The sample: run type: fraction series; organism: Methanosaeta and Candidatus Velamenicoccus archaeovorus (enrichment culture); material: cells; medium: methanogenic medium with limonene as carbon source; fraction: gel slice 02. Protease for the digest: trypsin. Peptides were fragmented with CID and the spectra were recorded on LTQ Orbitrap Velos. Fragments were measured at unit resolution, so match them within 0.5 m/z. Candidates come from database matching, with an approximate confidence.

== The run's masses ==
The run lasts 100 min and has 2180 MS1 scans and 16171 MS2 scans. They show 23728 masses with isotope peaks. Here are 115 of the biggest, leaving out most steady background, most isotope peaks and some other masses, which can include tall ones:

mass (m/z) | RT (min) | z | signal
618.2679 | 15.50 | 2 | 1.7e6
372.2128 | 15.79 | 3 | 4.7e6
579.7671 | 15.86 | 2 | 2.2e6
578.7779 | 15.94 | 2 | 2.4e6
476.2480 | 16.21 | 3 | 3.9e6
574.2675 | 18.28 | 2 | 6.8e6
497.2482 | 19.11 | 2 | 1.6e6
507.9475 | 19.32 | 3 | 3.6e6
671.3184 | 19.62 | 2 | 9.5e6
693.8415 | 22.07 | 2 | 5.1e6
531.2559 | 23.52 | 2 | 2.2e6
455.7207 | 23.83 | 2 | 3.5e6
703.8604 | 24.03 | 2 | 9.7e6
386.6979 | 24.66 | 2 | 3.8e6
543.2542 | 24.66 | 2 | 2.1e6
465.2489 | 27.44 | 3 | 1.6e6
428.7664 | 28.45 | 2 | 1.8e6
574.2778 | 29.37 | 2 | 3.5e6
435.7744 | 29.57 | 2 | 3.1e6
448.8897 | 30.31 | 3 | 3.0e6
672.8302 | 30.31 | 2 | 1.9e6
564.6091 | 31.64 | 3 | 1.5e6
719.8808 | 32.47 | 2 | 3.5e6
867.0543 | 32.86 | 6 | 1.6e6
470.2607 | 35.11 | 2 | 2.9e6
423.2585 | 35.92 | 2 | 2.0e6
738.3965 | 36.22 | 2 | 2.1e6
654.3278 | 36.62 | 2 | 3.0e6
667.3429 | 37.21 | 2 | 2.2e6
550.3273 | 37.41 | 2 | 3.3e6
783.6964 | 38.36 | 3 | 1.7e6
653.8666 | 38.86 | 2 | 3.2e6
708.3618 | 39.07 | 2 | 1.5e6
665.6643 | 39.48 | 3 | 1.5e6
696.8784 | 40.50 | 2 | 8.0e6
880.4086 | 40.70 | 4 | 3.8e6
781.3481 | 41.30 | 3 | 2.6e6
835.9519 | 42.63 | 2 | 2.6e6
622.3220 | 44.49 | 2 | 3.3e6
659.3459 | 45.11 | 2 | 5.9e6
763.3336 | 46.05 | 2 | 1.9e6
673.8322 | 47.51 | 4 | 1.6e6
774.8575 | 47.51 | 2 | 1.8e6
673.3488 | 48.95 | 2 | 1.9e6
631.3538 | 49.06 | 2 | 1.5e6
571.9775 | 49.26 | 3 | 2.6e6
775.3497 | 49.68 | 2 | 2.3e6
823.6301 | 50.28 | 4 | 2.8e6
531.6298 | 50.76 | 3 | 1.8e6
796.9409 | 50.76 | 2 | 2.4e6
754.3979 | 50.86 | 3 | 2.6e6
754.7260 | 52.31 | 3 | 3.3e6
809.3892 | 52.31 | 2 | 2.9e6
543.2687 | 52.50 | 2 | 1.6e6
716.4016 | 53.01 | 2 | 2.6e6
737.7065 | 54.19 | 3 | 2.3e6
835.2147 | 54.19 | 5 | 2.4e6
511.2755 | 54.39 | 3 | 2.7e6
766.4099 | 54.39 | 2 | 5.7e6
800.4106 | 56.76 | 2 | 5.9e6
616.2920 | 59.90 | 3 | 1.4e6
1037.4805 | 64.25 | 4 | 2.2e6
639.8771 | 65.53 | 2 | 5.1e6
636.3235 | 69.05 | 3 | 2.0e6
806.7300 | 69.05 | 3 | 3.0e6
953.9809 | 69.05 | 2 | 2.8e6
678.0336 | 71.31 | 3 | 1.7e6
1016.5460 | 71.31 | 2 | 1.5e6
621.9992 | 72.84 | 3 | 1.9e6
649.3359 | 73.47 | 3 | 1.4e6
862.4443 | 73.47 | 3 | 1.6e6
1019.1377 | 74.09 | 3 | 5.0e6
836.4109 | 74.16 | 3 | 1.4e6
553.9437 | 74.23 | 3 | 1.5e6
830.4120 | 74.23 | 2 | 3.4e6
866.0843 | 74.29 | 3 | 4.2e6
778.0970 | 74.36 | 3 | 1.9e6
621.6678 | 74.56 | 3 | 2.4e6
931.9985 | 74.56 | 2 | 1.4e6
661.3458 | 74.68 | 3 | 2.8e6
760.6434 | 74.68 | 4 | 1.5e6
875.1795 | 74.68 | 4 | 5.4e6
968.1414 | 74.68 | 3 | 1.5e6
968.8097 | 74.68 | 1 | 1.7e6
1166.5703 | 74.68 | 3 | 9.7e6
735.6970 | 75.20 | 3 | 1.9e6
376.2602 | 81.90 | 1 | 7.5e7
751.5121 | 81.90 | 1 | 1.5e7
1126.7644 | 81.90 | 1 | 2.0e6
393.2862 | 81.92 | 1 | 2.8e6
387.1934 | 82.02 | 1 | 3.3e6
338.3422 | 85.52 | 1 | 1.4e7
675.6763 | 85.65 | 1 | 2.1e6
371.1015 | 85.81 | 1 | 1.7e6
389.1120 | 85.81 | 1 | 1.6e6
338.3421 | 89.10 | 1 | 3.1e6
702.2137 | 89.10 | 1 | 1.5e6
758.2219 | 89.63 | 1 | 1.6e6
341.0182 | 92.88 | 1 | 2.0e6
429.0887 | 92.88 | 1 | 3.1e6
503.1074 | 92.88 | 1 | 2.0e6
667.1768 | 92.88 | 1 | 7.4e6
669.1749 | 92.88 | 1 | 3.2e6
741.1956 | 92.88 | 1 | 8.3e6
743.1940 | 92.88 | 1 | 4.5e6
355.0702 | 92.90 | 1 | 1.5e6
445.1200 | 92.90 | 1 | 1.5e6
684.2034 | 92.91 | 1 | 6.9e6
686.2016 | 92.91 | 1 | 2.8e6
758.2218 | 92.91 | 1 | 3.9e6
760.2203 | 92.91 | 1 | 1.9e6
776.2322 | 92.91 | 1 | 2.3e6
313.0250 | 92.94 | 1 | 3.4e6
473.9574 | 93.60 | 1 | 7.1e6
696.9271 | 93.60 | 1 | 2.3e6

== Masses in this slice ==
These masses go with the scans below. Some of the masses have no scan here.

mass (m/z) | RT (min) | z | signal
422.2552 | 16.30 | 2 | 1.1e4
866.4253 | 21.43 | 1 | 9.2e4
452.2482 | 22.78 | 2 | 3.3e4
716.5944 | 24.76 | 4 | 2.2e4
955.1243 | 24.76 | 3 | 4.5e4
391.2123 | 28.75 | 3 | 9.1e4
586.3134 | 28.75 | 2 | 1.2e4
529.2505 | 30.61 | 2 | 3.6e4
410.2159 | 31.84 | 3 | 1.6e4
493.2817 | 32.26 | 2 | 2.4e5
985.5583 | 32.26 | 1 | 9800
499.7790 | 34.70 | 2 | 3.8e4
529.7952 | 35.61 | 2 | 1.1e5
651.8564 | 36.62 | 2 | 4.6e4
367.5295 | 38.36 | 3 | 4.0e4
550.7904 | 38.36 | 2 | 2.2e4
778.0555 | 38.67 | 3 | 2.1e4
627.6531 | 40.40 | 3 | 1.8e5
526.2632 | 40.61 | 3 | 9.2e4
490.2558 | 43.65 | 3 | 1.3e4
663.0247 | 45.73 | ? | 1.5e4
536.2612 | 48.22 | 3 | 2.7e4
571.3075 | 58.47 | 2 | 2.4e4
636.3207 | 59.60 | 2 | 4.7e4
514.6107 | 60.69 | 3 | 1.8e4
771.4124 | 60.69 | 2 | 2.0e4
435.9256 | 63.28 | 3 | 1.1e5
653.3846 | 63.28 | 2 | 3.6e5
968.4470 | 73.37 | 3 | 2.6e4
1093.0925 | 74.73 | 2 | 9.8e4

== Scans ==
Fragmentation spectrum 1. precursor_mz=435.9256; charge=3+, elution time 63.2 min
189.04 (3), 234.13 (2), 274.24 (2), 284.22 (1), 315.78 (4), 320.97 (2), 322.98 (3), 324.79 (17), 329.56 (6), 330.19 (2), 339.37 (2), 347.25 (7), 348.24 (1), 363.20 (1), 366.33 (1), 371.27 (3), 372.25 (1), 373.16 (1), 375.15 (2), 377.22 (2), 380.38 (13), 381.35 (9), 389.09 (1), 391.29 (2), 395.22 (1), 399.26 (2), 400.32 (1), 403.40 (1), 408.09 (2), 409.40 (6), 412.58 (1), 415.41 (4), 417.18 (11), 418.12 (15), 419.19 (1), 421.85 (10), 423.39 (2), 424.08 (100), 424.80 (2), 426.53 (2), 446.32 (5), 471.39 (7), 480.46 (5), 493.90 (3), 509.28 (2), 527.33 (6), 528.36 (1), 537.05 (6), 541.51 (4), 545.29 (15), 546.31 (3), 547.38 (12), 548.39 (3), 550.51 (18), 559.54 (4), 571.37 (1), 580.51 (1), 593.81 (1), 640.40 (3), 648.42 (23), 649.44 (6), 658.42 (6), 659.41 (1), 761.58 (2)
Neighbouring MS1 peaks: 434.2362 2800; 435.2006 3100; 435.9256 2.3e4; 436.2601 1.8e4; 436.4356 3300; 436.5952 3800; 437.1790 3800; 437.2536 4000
Identified fragments: 234.13 y2 +SK; 347.25 y3 +L; 446.32 y4 +V; 547.38 y5 +T; 648.42 y6 +T; 324.79 y6 2+; 417.18 y8 2+ +AI; 559.54 y11 2+ +LTA; 189.04 b2 +TS; 545.29 b6; 658.42 b7 +I; 380.38 b8 2+ +T; 480.46 b10 2+ +TV; 550.51 y11-H2O 2+; 527.33 b6-H2O; 640.40 b7-H2O; 371.27 b8-H2O 2+; 421.85 b9-H2O 2+; 528.36 b6-H2O isotope; 546.31 b6 isotope; 548.39 y5 isotope; 649.44 y6 isotope; 659.41 b7 isotope
Possible sequences:
1) TSLTAAITTVLSK 0.99

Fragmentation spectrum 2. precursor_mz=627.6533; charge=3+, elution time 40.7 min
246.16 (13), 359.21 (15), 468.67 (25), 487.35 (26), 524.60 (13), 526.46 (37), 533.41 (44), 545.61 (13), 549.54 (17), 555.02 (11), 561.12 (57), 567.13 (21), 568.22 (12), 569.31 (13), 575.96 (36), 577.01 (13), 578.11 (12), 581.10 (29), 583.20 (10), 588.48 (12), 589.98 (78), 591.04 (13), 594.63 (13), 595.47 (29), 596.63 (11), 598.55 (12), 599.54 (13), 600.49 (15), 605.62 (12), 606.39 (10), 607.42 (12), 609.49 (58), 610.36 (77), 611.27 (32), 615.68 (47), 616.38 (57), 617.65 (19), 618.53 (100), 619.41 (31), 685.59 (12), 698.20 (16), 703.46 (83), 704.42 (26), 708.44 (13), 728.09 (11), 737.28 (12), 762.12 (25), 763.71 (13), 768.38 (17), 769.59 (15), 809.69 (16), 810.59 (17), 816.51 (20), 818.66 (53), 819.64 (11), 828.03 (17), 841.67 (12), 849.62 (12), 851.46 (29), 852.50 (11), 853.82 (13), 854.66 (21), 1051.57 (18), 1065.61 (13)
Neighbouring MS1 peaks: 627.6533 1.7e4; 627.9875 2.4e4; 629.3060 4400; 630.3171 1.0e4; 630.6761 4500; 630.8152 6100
Identified fragments: 246.16 y2 +AR; 359.21 y3 +L; 487.35 y4 +Q; 616.38 y5 +E; 703.46 y6 +S; 816.51 y7 +L; 737.28 y13 2+; 708.44 b7; 468.67 b9 2+ +ID; 1065.61 b10 +E; 533.41 b10 2+; 589.98 b11 2+ +L; 698.20 b13 2+ +SE; 762.12 b14 2+ +Q; 818.66 b15 2+ +L; 853.82 b16 2+ +A; 704.42 y6 isotope
Possible sequences:
1) IASHQGNIDELSEQLAR 0.99

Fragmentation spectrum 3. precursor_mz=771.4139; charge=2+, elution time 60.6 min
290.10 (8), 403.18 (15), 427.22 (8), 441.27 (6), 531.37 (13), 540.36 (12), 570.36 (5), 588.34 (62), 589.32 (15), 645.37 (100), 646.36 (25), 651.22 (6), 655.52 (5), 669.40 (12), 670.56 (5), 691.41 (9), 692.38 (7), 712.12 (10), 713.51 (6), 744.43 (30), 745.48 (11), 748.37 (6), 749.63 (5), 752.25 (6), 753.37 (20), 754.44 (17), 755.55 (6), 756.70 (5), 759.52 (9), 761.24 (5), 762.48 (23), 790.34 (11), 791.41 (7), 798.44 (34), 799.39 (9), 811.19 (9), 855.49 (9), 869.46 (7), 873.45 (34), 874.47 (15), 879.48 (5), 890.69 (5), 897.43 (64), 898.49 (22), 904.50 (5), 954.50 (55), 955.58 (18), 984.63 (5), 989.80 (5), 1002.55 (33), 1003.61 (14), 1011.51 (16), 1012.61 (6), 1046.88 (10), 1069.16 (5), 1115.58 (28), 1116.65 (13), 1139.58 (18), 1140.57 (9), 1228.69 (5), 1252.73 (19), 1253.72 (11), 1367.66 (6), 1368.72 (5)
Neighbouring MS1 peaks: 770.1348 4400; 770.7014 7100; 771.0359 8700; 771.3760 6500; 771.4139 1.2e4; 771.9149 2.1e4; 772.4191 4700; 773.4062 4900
Identified fragments: 290.10 y2 +DR; 403.18 y3 +L; 531.37 y4 +Q; 588.34 y5 +G; 645.37 y6 +G; 744.43 y7 +V; 873.45 y8 +E; 1002.55 y9 +E; 1115.58 y10 +L; 1228.69 y11 +I; 427.22 b4; 540.36 b5 +L; 669.40 b6 +E; 798.44 b7 +E; 897.43 b8 +V; 954.50 b9 +G; 1011.51 b10 +G; 1139.58 b11 +Q; 1252.73 b12 +L; 1367.66 b13 +D; 570.36 y5-H2O; 855.49 y8-H2O; 984.63 y9-H2O; 655.52 y12-H2O 2+; 879.48 b8-H2O; 869.46 a8; 762.48 p-H2O 2+; 589.32 y5 isotope; 646.36 y6 isotope; 670.56 b6 isotope; 745.48 y7 isotope; 799.39 b7 isotope; 874.47 y8 isotope; 898.49 b8 isotope; 955.58 b9 isotope; 1003.61 y9 isotope; 1012.61 b10 isotope; 1116.65 y10 isotope; 1140.57 b11 isotope; 1253.72 b12 isotope; 1368.72 b13 isotope
Possible sequences:
1) VDVILEEVGGQLDR 0.99

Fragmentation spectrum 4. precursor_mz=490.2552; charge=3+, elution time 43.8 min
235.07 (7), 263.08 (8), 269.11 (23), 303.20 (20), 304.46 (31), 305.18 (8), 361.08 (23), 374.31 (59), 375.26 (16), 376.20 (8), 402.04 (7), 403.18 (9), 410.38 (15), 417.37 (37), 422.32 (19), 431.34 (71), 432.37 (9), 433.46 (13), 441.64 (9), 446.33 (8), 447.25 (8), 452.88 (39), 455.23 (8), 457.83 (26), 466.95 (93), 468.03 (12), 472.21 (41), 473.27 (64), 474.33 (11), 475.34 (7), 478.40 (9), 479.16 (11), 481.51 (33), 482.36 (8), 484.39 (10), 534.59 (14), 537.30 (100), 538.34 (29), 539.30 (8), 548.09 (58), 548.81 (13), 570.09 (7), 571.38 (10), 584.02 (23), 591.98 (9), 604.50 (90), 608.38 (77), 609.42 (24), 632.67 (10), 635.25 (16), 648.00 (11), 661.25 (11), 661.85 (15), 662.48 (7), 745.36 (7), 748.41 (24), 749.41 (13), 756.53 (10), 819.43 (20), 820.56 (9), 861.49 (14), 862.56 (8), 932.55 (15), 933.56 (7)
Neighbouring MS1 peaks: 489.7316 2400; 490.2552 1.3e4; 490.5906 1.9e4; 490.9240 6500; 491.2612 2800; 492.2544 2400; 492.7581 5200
Identified fragments: 303.20 y2 +QR; 374.31 y3 +A; 537.30 y4 +Y; 608.38 y5 +A; 452.88 y11 3+; 472.21 b4; 748.41 b6 +EF; 861.49 b7 +L; 431.34 b7 2+; 932.55 b8 +A; 466.95 b8 2+; 584.02 b10 2+ +YA; 648.00 b11 2+ +Q; 455.23 b4-NH3; 422.32 b7-H2O 2+; 457.83 b8-H2O 2+; 548.09 b9 2+ or y9-H2O 2+; 484.39 p-H2O 3+; 375.26 y3 isotope; 538.34 y4 isotope; 609.42 y5 isotope; 749.41 b6 isotope; 862.56 b7 isotope; 933.56 b8 isotope
Possible sequences:
1) LSRDEFLAYAQR 0.99

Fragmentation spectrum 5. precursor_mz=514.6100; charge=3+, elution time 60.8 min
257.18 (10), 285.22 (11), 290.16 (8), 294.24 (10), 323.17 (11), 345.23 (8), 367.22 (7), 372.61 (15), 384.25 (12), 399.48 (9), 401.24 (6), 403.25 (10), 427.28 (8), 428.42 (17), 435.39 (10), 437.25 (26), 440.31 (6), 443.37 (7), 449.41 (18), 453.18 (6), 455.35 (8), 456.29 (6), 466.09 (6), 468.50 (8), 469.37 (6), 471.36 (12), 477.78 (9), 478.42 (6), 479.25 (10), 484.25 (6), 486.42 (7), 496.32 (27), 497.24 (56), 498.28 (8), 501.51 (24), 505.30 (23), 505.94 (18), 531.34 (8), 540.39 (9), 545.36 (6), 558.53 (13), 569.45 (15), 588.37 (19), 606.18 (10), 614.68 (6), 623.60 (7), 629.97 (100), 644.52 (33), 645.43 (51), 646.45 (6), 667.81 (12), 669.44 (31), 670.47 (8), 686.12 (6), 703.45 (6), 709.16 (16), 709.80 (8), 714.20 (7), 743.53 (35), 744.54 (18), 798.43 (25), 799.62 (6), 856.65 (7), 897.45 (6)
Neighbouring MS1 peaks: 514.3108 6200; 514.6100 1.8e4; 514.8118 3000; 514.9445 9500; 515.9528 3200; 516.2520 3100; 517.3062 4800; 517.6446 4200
Same neutral mass as scan 3, in a different charge state and at about the same time. Shared peaks include that scan's b6, b7, b8, y2, y3, y4, y5 and y6.
Identified fragments: 290.16 y2 +DR; 403.25 y3 +L; 531.34 y4 +Q; 588.37 y5 +G; 645.43 y6 +G; 437.25 y8 2+ +EV; 558.53 y10 2+ +LE; 427.28 b4; 540.39 b5 +L; 669.44 b6 +E; 798.43 b7 +E; 897.45 b8 +V; 449.41 b8 2+; 477.78 b9 2+ +G; 428.42 y8-H2O 2+; 440.31 b8-H2O 2+; 497.24 b10-H2O 2+; 646.45 y6 isotope; 670.47 b6 isotope; 799.62 b7 isotope
Possible sequences:
1) VDVILEEVGGQLDR 0.99

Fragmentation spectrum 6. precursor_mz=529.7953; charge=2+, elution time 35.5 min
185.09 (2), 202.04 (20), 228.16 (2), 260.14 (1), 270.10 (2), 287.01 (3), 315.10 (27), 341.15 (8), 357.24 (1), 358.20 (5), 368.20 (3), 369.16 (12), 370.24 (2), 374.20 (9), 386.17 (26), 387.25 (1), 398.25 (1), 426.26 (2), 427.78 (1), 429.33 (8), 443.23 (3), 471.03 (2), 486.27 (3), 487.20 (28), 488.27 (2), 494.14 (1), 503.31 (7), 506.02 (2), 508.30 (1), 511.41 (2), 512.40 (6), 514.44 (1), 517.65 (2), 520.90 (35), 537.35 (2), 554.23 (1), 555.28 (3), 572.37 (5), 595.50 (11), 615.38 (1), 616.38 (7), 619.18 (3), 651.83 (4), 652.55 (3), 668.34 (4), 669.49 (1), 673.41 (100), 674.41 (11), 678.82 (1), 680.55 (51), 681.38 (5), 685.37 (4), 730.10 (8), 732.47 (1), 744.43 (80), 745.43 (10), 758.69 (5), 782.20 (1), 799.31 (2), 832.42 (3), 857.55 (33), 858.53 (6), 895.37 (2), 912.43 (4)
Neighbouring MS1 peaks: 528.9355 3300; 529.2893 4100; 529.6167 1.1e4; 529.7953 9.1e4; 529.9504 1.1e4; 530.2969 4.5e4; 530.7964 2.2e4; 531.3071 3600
Identified fragments: 374.20 y3 +NLK; 487.20 y4 +I; 616.38 y5 +E; 673.41 y6 +G; 744.43 y7 +A; 857.55 y8 +L; 429.33 y8 2+; 486.27 y9 2+ +N; 202.04 b2 +SN; 315.10 b3 +L; 386.17 b4 +A; 443.23 b5 +G; 572.37 b6 +E; 685.37 b7 +I; 799.31 b8 +N; 912.43 b9 +L; 368.20 b4-H2O; 369.16 b4-NH3; 555.28 b6-NH3; 668.34 b7-NH3; 358.20 a4; 520.90 p-H2O 2+; 370.24 b4-NH3 isotope; 387.25 b4 isotope; 488.27 y4 isotope; 669.49 b7-NH3 isotope; 674.41 y6 isotope; 745.43 y7 isotope; 858.53 y8 isotope
Possible sequences:
1) SNLAGEINLK 0.99

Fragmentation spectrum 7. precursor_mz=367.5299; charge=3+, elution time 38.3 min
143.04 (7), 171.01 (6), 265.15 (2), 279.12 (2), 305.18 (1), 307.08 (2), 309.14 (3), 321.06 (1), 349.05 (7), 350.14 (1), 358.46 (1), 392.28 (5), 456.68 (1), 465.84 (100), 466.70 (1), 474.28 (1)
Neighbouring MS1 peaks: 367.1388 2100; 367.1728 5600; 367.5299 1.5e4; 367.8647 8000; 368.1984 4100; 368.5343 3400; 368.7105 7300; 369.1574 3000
Identified fragments: 392.28 y7 2+; 465.84 y8 2+ +F; 171.01 b2 +GL
Possible sequences:
1) GLFVDGIDHK 0.85
2) none of these 0.15

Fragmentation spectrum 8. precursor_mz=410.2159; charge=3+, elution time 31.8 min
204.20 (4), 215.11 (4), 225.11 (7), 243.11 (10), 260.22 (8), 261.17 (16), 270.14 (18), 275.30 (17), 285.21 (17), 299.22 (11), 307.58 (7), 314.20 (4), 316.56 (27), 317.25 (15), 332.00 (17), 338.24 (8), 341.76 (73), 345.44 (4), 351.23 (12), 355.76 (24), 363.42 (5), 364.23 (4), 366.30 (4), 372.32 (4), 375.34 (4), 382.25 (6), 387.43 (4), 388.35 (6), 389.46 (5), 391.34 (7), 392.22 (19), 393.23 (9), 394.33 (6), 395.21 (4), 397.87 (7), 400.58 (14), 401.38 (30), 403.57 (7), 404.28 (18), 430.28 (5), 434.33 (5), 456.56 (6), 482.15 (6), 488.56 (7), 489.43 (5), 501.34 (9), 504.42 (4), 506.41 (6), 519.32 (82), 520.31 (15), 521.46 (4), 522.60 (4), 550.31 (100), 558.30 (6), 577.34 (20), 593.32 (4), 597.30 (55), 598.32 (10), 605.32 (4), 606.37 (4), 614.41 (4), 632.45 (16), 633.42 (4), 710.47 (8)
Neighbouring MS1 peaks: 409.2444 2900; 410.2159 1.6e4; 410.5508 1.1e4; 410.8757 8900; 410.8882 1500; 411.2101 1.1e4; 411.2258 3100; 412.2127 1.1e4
Identified fragments: 204.20 y2 +GK; 317.25 y3 +L; 404.28 y4 +S; 519.32 y5 +D; 260.22 y5 2+; 632.45 y6 +I; 597.30 b6; 710.47 b7 +I; 355.76 b7 2+; 501.34 y5-H2O; 299.22 b6 2+ or y3-H2O; 520.31 y5 isotope; 598.32 b6 isotope; 633.42 y6 isotope
Possible sequences:
1) ALHAGM[Oxidation]IDSLGK 0.95

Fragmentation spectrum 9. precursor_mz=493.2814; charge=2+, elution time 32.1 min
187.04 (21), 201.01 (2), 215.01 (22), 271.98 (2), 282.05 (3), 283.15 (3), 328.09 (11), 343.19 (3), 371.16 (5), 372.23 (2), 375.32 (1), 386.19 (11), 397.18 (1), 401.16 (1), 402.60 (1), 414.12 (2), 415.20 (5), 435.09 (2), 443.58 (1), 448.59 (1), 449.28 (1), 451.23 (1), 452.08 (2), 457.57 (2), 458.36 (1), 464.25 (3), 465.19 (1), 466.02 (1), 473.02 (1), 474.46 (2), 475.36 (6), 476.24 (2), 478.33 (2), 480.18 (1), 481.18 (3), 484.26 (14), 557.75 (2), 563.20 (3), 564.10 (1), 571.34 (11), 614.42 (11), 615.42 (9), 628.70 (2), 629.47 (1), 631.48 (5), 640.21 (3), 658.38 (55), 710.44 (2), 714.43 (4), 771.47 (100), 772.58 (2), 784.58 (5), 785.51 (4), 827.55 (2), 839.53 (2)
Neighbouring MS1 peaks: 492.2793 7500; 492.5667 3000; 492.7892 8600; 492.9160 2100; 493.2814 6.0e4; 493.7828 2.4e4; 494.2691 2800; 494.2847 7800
Identified fragments: 571.34 y5; 658.38 y6 +S; 771.47 y7 +I; 386.19 y7 2+; 215.01 b2 +DV; 328.09 b3 +I; 415.20 b4 +S; 187.04 a2; 772.58 y7 isotope
Possible sequences:
1) DVISPVVEK 0.99

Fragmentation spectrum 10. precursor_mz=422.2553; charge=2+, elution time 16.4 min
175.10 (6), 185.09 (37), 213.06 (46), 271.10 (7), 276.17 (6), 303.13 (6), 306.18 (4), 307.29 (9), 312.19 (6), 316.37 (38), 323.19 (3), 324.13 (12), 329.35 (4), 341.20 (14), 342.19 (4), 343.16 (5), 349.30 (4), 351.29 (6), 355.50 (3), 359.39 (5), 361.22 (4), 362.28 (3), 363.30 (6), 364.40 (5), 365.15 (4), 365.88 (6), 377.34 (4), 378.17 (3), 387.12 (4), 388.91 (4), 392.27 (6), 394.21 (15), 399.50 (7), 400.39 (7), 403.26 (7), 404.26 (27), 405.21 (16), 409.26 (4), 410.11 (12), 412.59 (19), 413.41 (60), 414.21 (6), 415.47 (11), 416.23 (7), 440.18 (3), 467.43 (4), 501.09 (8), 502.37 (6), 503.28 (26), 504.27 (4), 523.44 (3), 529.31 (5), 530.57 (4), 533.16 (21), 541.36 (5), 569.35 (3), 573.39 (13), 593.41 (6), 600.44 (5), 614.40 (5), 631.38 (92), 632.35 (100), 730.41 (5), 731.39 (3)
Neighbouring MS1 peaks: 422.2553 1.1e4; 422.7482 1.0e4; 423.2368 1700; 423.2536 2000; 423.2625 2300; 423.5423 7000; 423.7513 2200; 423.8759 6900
Identified fragments: 175.10 y1 +R; 303.13 y2 +Q; 416.23 y3 +L; 503.28 y4 +S; 631.38 y5 +Q; 316.37 y5 2+; 730.41 y6 +V; 213.06 b2 +IV; 341.20 b3 +Q; 541.36 b5 +SL; 307.29 y5-H2O 2+; 323.19 b3-H2O; 324.13 b3-NH3; 185.09 a2; 413.41 p-H2O 2+; 504.27 y4 isotope
Possible sequences:
1) IVQSLQR 0.95

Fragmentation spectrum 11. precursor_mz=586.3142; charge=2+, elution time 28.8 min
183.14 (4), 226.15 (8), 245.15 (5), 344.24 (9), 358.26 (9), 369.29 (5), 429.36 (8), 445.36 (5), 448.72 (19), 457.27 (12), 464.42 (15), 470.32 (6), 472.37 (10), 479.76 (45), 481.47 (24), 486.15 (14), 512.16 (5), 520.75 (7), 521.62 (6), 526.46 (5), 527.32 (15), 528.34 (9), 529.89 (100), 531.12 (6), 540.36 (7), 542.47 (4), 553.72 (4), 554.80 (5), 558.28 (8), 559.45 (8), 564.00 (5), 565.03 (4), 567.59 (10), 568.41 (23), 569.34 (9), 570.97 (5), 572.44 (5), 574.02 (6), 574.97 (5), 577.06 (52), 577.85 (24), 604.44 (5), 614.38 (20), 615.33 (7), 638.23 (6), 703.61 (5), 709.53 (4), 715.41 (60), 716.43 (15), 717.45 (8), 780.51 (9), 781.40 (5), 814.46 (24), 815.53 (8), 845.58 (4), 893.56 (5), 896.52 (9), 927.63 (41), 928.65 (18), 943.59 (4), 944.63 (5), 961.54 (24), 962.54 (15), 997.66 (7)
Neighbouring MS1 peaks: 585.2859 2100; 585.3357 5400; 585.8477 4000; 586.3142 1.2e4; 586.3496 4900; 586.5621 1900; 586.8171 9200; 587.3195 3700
Identified fragments: 369.29 y3 +GHR; 470.32 y4 +T; 527.32 y5 +G; 614.38 y6 +S; 715.41 y7 +T; 814.46 y8 +V; 961.54 y9 +F; 481.47 y9 2+; 529.89 y10 2+ +P; 358.26 b3 +LPF; 457.27 b4 +V; 558.28 b5 +T; 997.66 b10; 943.59 y9-H2O; 472.37 y9-H2O 2+; 540.36 b5-H2O; 183.14 a2; 429.36 a4; 577.06 p-H2O 2+; 615.33 y6 isotope; 716.43 y7 isotope; 815.53 y8 isotope; 962.54 y9 isotope
Possible sequences:
1) LPFVTSGTGHR 0.99

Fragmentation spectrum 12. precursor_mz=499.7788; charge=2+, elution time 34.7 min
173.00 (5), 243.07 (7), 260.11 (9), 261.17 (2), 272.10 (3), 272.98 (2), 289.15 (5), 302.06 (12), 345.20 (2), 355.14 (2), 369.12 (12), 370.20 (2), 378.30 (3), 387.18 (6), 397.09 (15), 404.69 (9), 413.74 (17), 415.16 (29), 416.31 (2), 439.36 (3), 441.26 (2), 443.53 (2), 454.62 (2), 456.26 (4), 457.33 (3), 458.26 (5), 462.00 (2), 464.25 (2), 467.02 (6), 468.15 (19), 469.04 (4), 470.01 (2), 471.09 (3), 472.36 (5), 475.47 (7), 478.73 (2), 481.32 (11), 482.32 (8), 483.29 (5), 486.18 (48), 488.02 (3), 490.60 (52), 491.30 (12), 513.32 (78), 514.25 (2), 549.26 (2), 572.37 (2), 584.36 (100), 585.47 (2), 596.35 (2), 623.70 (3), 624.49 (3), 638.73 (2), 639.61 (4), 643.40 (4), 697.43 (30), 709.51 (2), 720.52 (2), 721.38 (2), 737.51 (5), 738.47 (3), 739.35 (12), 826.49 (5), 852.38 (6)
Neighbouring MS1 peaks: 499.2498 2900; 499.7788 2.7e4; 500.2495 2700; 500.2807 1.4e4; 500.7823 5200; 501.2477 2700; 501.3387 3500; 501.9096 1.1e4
Identified fragments: 260.11 y2 +LK; 513.32 y5 +PGV; 584.36 y6 +A; 697.43 y7 +L; 826.49 y8 +E; 413.74 y8 2+; 173.00 b2 +GD; 302.06 b3 +E; 415.16 b4 +L; 486.18 b5 +A; 739.35 b8 +PGV; 852.38 b9 +L; 404.69 y8-H2O 2+; 397.09 b4-H2O; 468.15 b5-H2O; 387.18 a4; 490.60 p-H2O 2+; 469.04 b5-H2O isotope; 514.25 y5 isotope; 585.47 y6 isotope
Possible sequences:
1) GDELAPGVLK 0.99

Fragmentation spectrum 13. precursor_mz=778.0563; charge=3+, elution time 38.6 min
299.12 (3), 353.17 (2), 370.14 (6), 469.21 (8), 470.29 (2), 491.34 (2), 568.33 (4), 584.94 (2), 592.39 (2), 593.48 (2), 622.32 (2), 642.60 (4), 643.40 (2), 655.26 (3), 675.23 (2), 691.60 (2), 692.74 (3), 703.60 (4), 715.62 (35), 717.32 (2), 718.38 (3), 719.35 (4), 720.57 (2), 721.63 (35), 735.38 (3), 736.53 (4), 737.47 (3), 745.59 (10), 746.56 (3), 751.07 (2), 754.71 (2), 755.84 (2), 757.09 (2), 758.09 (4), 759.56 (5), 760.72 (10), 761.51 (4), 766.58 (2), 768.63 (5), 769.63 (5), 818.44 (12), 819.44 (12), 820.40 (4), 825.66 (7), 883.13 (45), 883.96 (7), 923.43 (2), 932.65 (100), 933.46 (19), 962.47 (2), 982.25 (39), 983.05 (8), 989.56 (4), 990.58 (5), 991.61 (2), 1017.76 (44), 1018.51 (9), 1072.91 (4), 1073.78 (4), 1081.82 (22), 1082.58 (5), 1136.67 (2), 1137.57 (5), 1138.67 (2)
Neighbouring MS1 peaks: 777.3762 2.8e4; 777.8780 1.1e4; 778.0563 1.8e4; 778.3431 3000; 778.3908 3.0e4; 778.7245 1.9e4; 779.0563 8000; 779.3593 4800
Identified fragments: 703.60 y13 2+; 760.72 y14 2+ +D; 825.66 y15 2+ +E; 883.13 y16 2+ +D; 932.65 y17 2+ +V; 982.25 y18 2+ +V; 1017.76 y19 2+ +A; 1081.82 y20 2+ +Q; 721.63 y20 3+; 299.12 b3 +AVQ; 370.14 b4 +A; 469.21 b5 +V; 568.33 b6 +V; 353.17 b4-NH3; 470.29 b5 isotope
Possible sequences:
1) AVQAVVDEDGSVDTDNITVEKK 0.90

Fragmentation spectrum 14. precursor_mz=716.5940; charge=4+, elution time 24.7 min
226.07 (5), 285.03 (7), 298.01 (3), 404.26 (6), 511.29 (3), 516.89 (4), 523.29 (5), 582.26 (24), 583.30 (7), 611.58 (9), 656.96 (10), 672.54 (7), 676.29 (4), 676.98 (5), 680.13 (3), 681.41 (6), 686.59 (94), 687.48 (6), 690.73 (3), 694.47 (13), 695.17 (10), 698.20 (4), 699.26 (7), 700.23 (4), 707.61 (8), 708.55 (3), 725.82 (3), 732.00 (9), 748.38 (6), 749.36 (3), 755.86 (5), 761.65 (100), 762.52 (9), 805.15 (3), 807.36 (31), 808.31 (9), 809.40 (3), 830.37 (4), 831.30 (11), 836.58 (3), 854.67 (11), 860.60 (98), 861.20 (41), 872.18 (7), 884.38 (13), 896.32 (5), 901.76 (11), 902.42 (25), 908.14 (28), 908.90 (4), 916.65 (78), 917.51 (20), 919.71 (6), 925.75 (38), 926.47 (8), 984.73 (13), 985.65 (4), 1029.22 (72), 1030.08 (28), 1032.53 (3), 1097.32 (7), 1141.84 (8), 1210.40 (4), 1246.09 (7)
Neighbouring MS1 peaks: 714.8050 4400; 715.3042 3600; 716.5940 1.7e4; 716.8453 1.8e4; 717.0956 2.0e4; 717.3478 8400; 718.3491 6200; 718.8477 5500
Identified fragments: 916.65 y17 2+; 611.58 y17 3+; 1029.22 y19 2+ +PQ; 686.59 y19 3+; 1141.84 y21 2+ +PQ; 761.65 y21 3+; 860.60 y24 3+ +PAE; 884.38 y25 3+ +A; 285.03 b4; 582.26 b7 +PAE; 807.36 b9 +PQ; 1032.53 b11 +PQ; 925.75 b27 3+; 901.76 b26 3+ or y26-H2O 3+; 908.14 y26 3+ or y17-NH3 2+; 583.30 b7 isotope; 808.31 b9 isotope
Possible sequences:
1) AAAAPAEPQPQPQEDAKEKTPETTSEAA 0.90

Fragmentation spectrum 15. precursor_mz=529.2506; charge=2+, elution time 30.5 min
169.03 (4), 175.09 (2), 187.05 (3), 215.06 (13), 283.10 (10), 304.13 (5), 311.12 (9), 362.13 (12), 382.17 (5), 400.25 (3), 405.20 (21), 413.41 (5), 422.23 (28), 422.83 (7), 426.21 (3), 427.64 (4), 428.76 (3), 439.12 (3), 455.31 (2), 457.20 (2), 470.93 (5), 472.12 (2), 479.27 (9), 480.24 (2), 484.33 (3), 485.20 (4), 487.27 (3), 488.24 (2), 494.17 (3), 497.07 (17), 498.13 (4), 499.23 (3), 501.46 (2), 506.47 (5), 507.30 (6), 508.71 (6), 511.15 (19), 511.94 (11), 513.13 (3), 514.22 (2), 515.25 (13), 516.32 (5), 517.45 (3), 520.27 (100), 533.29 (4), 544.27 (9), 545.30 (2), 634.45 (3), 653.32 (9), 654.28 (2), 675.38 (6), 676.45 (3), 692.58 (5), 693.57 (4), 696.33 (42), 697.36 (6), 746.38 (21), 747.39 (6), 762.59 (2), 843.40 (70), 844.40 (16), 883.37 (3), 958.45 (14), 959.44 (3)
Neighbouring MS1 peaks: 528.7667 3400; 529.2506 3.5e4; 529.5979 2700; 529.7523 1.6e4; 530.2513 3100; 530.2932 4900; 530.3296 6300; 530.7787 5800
Identified fragments: 175.09 y1 +R; 304.13 y2 +E; 405.20 y3 +T; 533.29 y4 +Q; 696.33 y5 +Y; 843.40 y6 +F; 422.23 y6 2+; 958.45 y7 +D; 215.06 b2 +VD; 362.13 b3 +F; 653.32 b5 +YQ; 883.37 b7 +TE; 515.25 y4-H2O; 507.30 b4-H2O; 187.05 a2; 520.27 p-H2O 2+; 654.28 b5 isotope; 697.36 y5 isotope; 844.40 y6 isotope; 959.44 y7 isotope
Possible sequences:
1) VDFYQTER 0.99

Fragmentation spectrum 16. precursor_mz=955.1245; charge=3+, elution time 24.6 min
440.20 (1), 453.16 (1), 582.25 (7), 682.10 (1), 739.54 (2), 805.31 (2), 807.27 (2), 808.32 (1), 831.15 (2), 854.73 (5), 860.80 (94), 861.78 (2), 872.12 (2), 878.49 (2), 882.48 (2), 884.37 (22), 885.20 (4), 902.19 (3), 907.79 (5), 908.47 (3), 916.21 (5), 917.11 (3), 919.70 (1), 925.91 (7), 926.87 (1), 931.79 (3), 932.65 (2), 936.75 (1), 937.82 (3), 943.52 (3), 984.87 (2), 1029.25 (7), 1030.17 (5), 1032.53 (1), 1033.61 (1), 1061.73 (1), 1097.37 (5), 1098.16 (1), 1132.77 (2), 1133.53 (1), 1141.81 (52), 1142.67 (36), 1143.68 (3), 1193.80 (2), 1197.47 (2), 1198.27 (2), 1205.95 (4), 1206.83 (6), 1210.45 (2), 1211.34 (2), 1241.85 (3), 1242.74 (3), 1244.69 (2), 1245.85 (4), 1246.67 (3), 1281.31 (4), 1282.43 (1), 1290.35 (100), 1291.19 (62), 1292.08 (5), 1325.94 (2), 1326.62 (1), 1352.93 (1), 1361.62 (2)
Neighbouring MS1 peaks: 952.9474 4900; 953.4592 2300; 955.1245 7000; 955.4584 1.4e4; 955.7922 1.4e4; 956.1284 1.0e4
The same neutral mass as scan 14, in a different charge state and at about the same time. Shared peaks include scan 14's b7, b9, y19 2+, y21 2+, y24 3+ and y25 3+.
Identified fragments: 1029.25 y19 2+; 1141.81 y21 2+ +PQ; 1205.95 y22 2+ +E; 1241.85 y23 2+ +A; 1290.35 y24 2+ +P; 860.80 y24 3+; 884.37 y25 3+ +A; 582.25 b7; 807.27 b9 +PQ; 808.32 b9 isotope
Possible sequences:
1) AAAAPAEPQPQPQEDAKEKTPETTSEAA 0.99

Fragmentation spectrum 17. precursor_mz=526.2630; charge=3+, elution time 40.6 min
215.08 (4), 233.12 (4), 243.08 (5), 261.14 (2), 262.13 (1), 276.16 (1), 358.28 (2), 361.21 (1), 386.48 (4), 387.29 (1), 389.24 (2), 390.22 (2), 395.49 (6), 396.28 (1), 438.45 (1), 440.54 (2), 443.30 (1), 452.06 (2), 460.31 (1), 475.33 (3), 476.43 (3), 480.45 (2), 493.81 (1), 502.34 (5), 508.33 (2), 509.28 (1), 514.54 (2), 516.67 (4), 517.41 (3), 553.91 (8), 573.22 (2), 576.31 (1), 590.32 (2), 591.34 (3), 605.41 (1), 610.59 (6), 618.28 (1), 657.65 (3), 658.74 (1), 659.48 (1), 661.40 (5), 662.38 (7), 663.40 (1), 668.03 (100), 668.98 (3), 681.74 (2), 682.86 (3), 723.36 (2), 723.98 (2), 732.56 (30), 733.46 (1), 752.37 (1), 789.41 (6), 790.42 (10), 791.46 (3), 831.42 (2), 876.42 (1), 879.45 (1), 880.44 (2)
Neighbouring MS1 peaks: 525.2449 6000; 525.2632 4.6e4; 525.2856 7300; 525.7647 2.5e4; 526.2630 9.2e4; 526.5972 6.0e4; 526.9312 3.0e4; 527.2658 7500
Identified fragments: 502.34 y4; 553.91 y9 2+; 610.59 y10 2+ +I; 668.03 y11 2+ +D; 732.56 y12 2+ +E; 243.08 b2 +IE; 358.28 b3 +D; 215.08 a2
Possible sequences:
1) IEDIFKEEAPEEK 0.99

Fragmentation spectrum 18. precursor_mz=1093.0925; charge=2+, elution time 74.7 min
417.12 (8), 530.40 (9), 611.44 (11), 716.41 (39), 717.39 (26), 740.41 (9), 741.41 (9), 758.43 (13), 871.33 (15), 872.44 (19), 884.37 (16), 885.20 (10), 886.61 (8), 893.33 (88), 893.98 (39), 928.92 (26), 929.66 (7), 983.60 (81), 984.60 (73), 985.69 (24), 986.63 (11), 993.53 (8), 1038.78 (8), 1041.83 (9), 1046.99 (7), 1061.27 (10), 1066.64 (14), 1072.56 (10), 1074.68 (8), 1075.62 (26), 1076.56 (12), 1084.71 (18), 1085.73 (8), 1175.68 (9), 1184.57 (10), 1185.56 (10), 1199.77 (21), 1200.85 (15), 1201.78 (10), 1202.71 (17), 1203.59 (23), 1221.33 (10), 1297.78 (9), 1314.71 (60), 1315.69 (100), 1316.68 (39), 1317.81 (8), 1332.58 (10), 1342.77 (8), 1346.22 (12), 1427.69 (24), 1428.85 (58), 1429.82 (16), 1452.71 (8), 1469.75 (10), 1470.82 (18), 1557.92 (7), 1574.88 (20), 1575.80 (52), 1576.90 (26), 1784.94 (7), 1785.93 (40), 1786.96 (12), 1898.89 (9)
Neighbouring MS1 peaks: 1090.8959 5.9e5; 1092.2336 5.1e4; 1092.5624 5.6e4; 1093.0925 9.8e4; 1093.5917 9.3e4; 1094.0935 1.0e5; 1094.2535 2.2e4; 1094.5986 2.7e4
Identified fragments: 417.12 y3 +ELR; 530.40 y4 +L; 716.41 y6 +SV; 886.61 y8 +GI; 983.60 y9 +P; 1199.77 y11 +DT; 1314.71 y12 +D; 1427.69 y13 +I; 1574.88 y14 +F; 1784.94 y16 +PI; 893.33 y16 2+; 993.53 y18 2+ +EA; 758.43 b7; 1202.71 b11; 1469.75 b14 +PGI; 1066.64 y10-H2O; 1297.78 y12-NH3; 1557.92 y14-NH3; 740.41 b7-H2O; 741.41 b7-NH3; 1184.57 b11-H2O; 1452.71 b14-NH3; 611.44 b6 or y5-H2O; 1200.85 y11 isotope
Possible sequences:
1) LSEAPIFIDDTPGISVLELR 0.99

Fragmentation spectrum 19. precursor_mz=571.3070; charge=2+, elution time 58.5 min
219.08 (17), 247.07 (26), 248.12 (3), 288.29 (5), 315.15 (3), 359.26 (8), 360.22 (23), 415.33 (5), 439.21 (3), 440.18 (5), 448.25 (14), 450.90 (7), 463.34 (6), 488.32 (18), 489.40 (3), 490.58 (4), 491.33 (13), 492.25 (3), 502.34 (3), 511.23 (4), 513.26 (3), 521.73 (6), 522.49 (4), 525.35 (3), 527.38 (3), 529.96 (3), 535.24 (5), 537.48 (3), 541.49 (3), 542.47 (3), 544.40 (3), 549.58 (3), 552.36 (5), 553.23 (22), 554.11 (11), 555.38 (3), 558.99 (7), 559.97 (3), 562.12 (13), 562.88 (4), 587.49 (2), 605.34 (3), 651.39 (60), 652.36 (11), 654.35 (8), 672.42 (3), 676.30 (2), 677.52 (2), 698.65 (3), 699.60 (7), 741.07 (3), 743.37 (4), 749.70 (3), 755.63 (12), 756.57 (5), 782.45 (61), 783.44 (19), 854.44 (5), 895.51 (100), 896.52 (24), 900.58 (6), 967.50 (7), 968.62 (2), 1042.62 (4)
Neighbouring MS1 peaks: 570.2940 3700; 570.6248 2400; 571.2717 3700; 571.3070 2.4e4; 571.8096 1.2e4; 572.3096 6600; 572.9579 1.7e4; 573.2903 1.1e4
Identified fragments: 288.29 y2 +LR; 359.26 y3 +A; 488.32 y4 +E; 651.39 y5 +Y; 782.45 y6 +M; 895.51 y7 +L; 448.25 y7 2+; 1042.62 y8 +F; 247.07 b2 +VF; 360.22 b3 +L; 491.33 b4 +M; 654.35 b5 +Y; 783.44 b6 +E; 854.44 b7 +A; 967.50 b8 +L; 219.08 a2; 463.34 a4; 562.12 p-H2O 2+; 489.40 y4 isotope; 492.25 b4 isotope; 652.36 y5 isotope; 896.52 y7 isotope; 968.62 b8 isotope
Possible sequences:
1) VFLMYEALR 0.99

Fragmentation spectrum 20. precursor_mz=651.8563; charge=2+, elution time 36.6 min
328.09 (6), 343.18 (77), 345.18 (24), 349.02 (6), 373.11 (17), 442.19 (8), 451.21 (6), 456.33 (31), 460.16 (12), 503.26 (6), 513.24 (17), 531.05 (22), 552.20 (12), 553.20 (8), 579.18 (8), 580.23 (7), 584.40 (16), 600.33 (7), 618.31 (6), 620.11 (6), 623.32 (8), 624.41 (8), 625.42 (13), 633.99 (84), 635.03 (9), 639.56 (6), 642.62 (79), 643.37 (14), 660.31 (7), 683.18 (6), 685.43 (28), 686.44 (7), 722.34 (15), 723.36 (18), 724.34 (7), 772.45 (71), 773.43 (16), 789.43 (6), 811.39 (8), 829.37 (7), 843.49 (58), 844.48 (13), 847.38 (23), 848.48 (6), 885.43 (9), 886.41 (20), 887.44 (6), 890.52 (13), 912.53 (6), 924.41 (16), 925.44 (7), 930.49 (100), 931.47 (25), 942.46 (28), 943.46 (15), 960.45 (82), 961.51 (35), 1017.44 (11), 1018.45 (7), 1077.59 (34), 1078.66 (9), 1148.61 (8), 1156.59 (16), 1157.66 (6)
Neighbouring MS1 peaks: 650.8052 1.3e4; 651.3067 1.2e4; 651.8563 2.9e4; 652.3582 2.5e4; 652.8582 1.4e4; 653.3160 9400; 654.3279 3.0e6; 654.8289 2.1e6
Identified fragments: 343.18 y3 +PVK; 456.33 y4 +I; 584.40 y5 +Q; 685.43 y6 +T; 772.45 y7 +S; 843.49 y8 +A; 930.49 y9 +S; 1077.59 y10 +F; 1148.61 y11 +A; 623.32 y12 2+ +P; 373.11 b4; 460.16 b5 +S; 618.31 b7 +AS; 847.38 b9 +TQ; 960.45 b10 +I; 1156.59 b12 +PV; 912.53 y9-H2O; 442.19 b5-H2O; 513.24 b6-H2O; 600.33 b7-H2O; 829.37 b9-H2O; 942.46 b10-H2O; 345.18 a4; 503.26 a6; 642.62 p-H2O 2+; 686.44 y6 isotope; 773.43 y7 isotope; 844.48 y8 isotope; 848.48 b9 isotope; 931.47 y9 isotope; 961.51 b10 isotope; 1078.66 y10 isotope; 1157.66 b12 isotope
Possible sequences:
1) GPAFSASTQIPVK 0.99

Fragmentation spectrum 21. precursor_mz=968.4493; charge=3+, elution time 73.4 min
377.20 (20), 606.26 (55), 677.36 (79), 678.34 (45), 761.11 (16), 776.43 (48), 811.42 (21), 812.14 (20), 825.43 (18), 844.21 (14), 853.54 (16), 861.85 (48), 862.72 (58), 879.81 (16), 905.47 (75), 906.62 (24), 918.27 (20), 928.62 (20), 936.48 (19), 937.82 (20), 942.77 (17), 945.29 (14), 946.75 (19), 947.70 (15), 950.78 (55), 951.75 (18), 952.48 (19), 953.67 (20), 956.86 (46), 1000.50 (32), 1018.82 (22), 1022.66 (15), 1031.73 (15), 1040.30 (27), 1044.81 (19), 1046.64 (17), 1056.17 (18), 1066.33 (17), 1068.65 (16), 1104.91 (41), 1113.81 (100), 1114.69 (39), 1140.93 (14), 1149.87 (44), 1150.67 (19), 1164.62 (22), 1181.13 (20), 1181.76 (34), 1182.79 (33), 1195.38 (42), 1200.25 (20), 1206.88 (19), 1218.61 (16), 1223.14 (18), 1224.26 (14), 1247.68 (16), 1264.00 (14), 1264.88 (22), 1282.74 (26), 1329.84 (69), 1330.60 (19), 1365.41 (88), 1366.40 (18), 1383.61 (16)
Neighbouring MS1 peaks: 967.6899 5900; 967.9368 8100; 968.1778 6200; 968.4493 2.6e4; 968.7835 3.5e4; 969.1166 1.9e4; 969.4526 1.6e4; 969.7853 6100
Identified fragments: 377.20 y3 +MAR; 606.26 y5 +TQ; 677.36 y6 +A; 776.43 y7 +V; 905.47 y8 +E; 1247.68 y11 +NDI; 761.11 y14 2+ +GSE; 811.42 y15 2+ +T; 861.85 y16 2+ +T; 1040.30 y19 2+ +QDI; 1113.81 y20 2+ +F; 1195.38 y21 2+ +Y; 825.43 b7; 1282.74 b11; 1383.61 b12 +T; 1149.87 b21 2+; 1200.25 b22 2+ +T; 1264.00 b23 2+ +Q; 1329.84 b24 2+ +M; 1365.41 b25 2+ +A; 936.48 b8-NH3; 906.62 y8 isotope
Possible sequences:
1) ASENLYFQDITTGSENDIEVATQMAR 0.99

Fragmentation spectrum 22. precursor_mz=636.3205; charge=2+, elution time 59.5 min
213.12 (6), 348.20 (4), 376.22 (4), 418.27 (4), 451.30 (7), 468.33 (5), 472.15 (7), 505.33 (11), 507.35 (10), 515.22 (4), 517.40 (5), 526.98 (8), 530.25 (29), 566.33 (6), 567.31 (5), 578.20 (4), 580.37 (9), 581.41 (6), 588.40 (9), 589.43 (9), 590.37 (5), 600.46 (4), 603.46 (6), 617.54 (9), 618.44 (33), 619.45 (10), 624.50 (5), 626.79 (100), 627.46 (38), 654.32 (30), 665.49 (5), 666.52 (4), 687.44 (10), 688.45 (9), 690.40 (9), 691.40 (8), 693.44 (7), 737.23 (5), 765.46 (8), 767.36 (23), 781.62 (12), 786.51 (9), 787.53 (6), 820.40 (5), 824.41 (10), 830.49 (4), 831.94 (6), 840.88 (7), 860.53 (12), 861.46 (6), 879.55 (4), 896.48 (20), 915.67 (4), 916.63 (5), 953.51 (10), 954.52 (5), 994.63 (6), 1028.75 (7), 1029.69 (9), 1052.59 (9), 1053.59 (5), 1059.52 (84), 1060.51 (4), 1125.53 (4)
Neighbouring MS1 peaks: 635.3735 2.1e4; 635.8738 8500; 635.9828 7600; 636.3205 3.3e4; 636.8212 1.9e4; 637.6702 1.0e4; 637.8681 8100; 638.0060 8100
Identified fragments: 507.35 y4; 654.32 y5 +F; 767.36 y6 +I; 896.48 y7 +E; 1059.52 y8 +Y; 530.25 y8 2+; 213.12 b2 +VI; 505.33 b4 +YE; 618.44 b5 +I; 765.46 b6 +F; 879.55 b7 +N; 994.63 b8 +D; 1125.53 b9 +M; 600.46 b5-H2O; 348.20 a3; 627.46 p-H2O 2+; 619.45 b5 isotope; 1060.51 y8 isotope
Possible sequences:
1) VIYEIFNDMK 0.99

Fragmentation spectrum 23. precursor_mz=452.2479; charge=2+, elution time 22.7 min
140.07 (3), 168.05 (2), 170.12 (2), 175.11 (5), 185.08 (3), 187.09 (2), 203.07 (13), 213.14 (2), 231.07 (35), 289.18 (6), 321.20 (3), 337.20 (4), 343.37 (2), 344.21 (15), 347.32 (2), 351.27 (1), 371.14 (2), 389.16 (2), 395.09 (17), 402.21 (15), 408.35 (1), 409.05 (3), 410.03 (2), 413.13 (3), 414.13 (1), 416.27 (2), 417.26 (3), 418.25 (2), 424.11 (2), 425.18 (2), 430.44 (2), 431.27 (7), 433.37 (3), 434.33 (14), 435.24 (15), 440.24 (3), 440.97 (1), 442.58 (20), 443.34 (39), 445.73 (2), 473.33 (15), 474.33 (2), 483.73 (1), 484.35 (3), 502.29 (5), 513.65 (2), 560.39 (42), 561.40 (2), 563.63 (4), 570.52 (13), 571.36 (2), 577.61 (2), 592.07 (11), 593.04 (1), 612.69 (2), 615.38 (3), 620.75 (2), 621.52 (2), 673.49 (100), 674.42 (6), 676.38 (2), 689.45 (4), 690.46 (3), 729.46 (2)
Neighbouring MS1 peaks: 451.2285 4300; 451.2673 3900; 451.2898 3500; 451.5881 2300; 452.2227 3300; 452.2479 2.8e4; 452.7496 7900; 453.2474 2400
Identified fragments: 175.11 y1 +R; 289.18 y2 +N; 402.21 y3 +I; 473.33 y4 +A; 560.39 y5 +S; 673.49 y6 +L; 337.20 y6 2+; 231.07 b2 +TE; 344.21 b3 +L; 431.27 b4 +S; 502.29 b5 +A; 615.38 b6 +I; 729.46 b7 +N; 484.35 b5-H2O; 203.07 a2; 443.34 p-H2O 2+; 474.33 y4 isotope; 561.40 y5 isotope; 674.42 y6 isotope
Possible sequences:
1) TELSAINR 0.99

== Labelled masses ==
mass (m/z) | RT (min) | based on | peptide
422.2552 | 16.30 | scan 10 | IVQSLQR
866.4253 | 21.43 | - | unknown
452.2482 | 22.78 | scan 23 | TELSAINR
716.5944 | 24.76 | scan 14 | AAAAPAEPQPQPQEDAKEKTPETTSEAA
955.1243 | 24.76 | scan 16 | AAAAPAEPQPQPQEDAKEKTPETTSEAA
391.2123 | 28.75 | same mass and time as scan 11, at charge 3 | LPFVTSGTGHR
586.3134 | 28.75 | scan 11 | LPFVTSGTGHR
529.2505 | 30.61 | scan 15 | VDFYQTER
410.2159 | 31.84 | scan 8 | ALHAGM[Oxidation]IDSLGK
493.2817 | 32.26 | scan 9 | DVISPVVEK
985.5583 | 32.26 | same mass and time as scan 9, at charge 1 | DVISPVVEK
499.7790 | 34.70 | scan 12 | GDELAPGVLK
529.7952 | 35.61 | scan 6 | SNLAGEINLK
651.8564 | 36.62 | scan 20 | GPAFSASTQIPVK
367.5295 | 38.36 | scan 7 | GLFVDGIDHK
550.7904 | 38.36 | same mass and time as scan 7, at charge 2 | GLFVDGIDHK
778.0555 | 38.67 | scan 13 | AVQAVVDEDGSVDTDNITVEKK
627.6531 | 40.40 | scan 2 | IASHQGNIDELSEQLAR
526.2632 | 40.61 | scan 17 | IEDIFKEEAPEEK
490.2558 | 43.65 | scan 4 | LSRDEFLAYAQR
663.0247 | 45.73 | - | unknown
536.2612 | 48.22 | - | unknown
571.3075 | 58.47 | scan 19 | VFLMYEALR
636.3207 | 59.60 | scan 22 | VIYEIFNDMK
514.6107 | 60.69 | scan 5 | VDVILEEVGGQLDR
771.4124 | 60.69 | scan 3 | VDVILEEVGGQLDR
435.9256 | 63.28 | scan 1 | TSLTAAITTVLSK
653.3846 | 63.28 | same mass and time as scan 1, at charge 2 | TSLTAAITTVLSK
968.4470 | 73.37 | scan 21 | ASENLYFQDITTGSENDIEVATQMAR
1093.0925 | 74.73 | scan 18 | LSEAPIFIDDTPGISVLELR